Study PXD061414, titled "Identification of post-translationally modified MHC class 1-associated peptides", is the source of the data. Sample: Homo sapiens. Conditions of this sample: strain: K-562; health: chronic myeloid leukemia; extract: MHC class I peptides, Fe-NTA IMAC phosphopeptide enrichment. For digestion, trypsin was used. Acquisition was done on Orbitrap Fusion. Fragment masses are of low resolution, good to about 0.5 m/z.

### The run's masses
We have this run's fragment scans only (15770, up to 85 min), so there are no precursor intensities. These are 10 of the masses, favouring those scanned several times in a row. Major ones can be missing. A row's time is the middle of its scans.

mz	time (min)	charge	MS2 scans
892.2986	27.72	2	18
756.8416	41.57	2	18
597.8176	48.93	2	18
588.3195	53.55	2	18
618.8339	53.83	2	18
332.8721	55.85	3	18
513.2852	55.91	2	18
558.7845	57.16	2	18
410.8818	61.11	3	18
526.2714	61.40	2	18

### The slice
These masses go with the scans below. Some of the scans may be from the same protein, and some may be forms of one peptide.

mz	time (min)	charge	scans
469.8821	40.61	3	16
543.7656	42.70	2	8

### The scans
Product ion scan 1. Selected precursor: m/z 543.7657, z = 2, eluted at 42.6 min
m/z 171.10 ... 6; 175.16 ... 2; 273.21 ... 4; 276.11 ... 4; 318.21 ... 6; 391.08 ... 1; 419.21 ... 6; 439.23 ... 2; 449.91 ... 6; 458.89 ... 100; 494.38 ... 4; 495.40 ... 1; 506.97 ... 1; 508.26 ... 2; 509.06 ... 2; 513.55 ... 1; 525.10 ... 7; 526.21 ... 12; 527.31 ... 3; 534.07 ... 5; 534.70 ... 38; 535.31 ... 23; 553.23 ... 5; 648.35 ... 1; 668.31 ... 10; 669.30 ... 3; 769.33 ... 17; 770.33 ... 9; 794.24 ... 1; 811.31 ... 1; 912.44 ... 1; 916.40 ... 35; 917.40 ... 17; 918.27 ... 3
Annotated peaks:
171.10 b2
175.16 y1
276.11 y2
318.21 b3
419.21 b4
439.23 y3
458.89 y7^2+
508.26 y8^2+
534.70 p-H2O^2+
553.23 y4
648.35 b6
668.31 y5
669.30 y5 iso1
769.33 y6
770.33 y6 iso1
811.31 b7
912.44 b8
916.40 y7
917.40 y7 iso1
Interpretation: AVFTDNYTR 0.99
Protein: VIP peptides (VIP, P01282)

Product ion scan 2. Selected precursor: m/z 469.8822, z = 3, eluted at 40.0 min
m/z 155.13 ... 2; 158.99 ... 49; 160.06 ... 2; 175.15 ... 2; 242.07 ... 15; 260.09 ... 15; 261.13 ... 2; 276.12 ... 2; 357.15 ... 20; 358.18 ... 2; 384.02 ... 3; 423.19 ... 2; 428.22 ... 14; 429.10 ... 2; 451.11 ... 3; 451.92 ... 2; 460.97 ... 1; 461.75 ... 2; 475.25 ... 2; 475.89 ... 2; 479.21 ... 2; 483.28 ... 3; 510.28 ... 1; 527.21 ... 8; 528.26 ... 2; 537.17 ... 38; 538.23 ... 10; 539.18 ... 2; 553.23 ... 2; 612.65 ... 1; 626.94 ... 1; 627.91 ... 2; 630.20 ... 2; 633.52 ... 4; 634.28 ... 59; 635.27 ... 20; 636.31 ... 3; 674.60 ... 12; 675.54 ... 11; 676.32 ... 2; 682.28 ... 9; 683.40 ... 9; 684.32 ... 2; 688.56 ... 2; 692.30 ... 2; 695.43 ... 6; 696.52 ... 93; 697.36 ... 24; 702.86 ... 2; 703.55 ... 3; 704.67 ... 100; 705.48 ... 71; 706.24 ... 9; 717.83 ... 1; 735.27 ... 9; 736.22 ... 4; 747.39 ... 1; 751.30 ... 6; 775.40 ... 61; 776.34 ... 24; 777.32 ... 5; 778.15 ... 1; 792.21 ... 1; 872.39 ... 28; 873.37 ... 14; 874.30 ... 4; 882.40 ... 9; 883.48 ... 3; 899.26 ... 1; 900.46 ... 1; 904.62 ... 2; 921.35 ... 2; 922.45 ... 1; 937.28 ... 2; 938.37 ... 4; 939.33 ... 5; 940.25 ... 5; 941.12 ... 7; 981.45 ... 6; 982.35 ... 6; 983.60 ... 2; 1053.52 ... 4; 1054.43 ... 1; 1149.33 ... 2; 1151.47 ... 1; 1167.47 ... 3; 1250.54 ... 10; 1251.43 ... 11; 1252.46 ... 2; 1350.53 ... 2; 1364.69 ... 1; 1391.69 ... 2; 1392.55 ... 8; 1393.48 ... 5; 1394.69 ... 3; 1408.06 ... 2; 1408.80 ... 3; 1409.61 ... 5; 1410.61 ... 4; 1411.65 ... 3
Annotated peaks: no assignments
Interpretation: unassigned

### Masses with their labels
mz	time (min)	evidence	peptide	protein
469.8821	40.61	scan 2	no label	-
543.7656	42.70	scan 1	AVFTDNYTR	VIP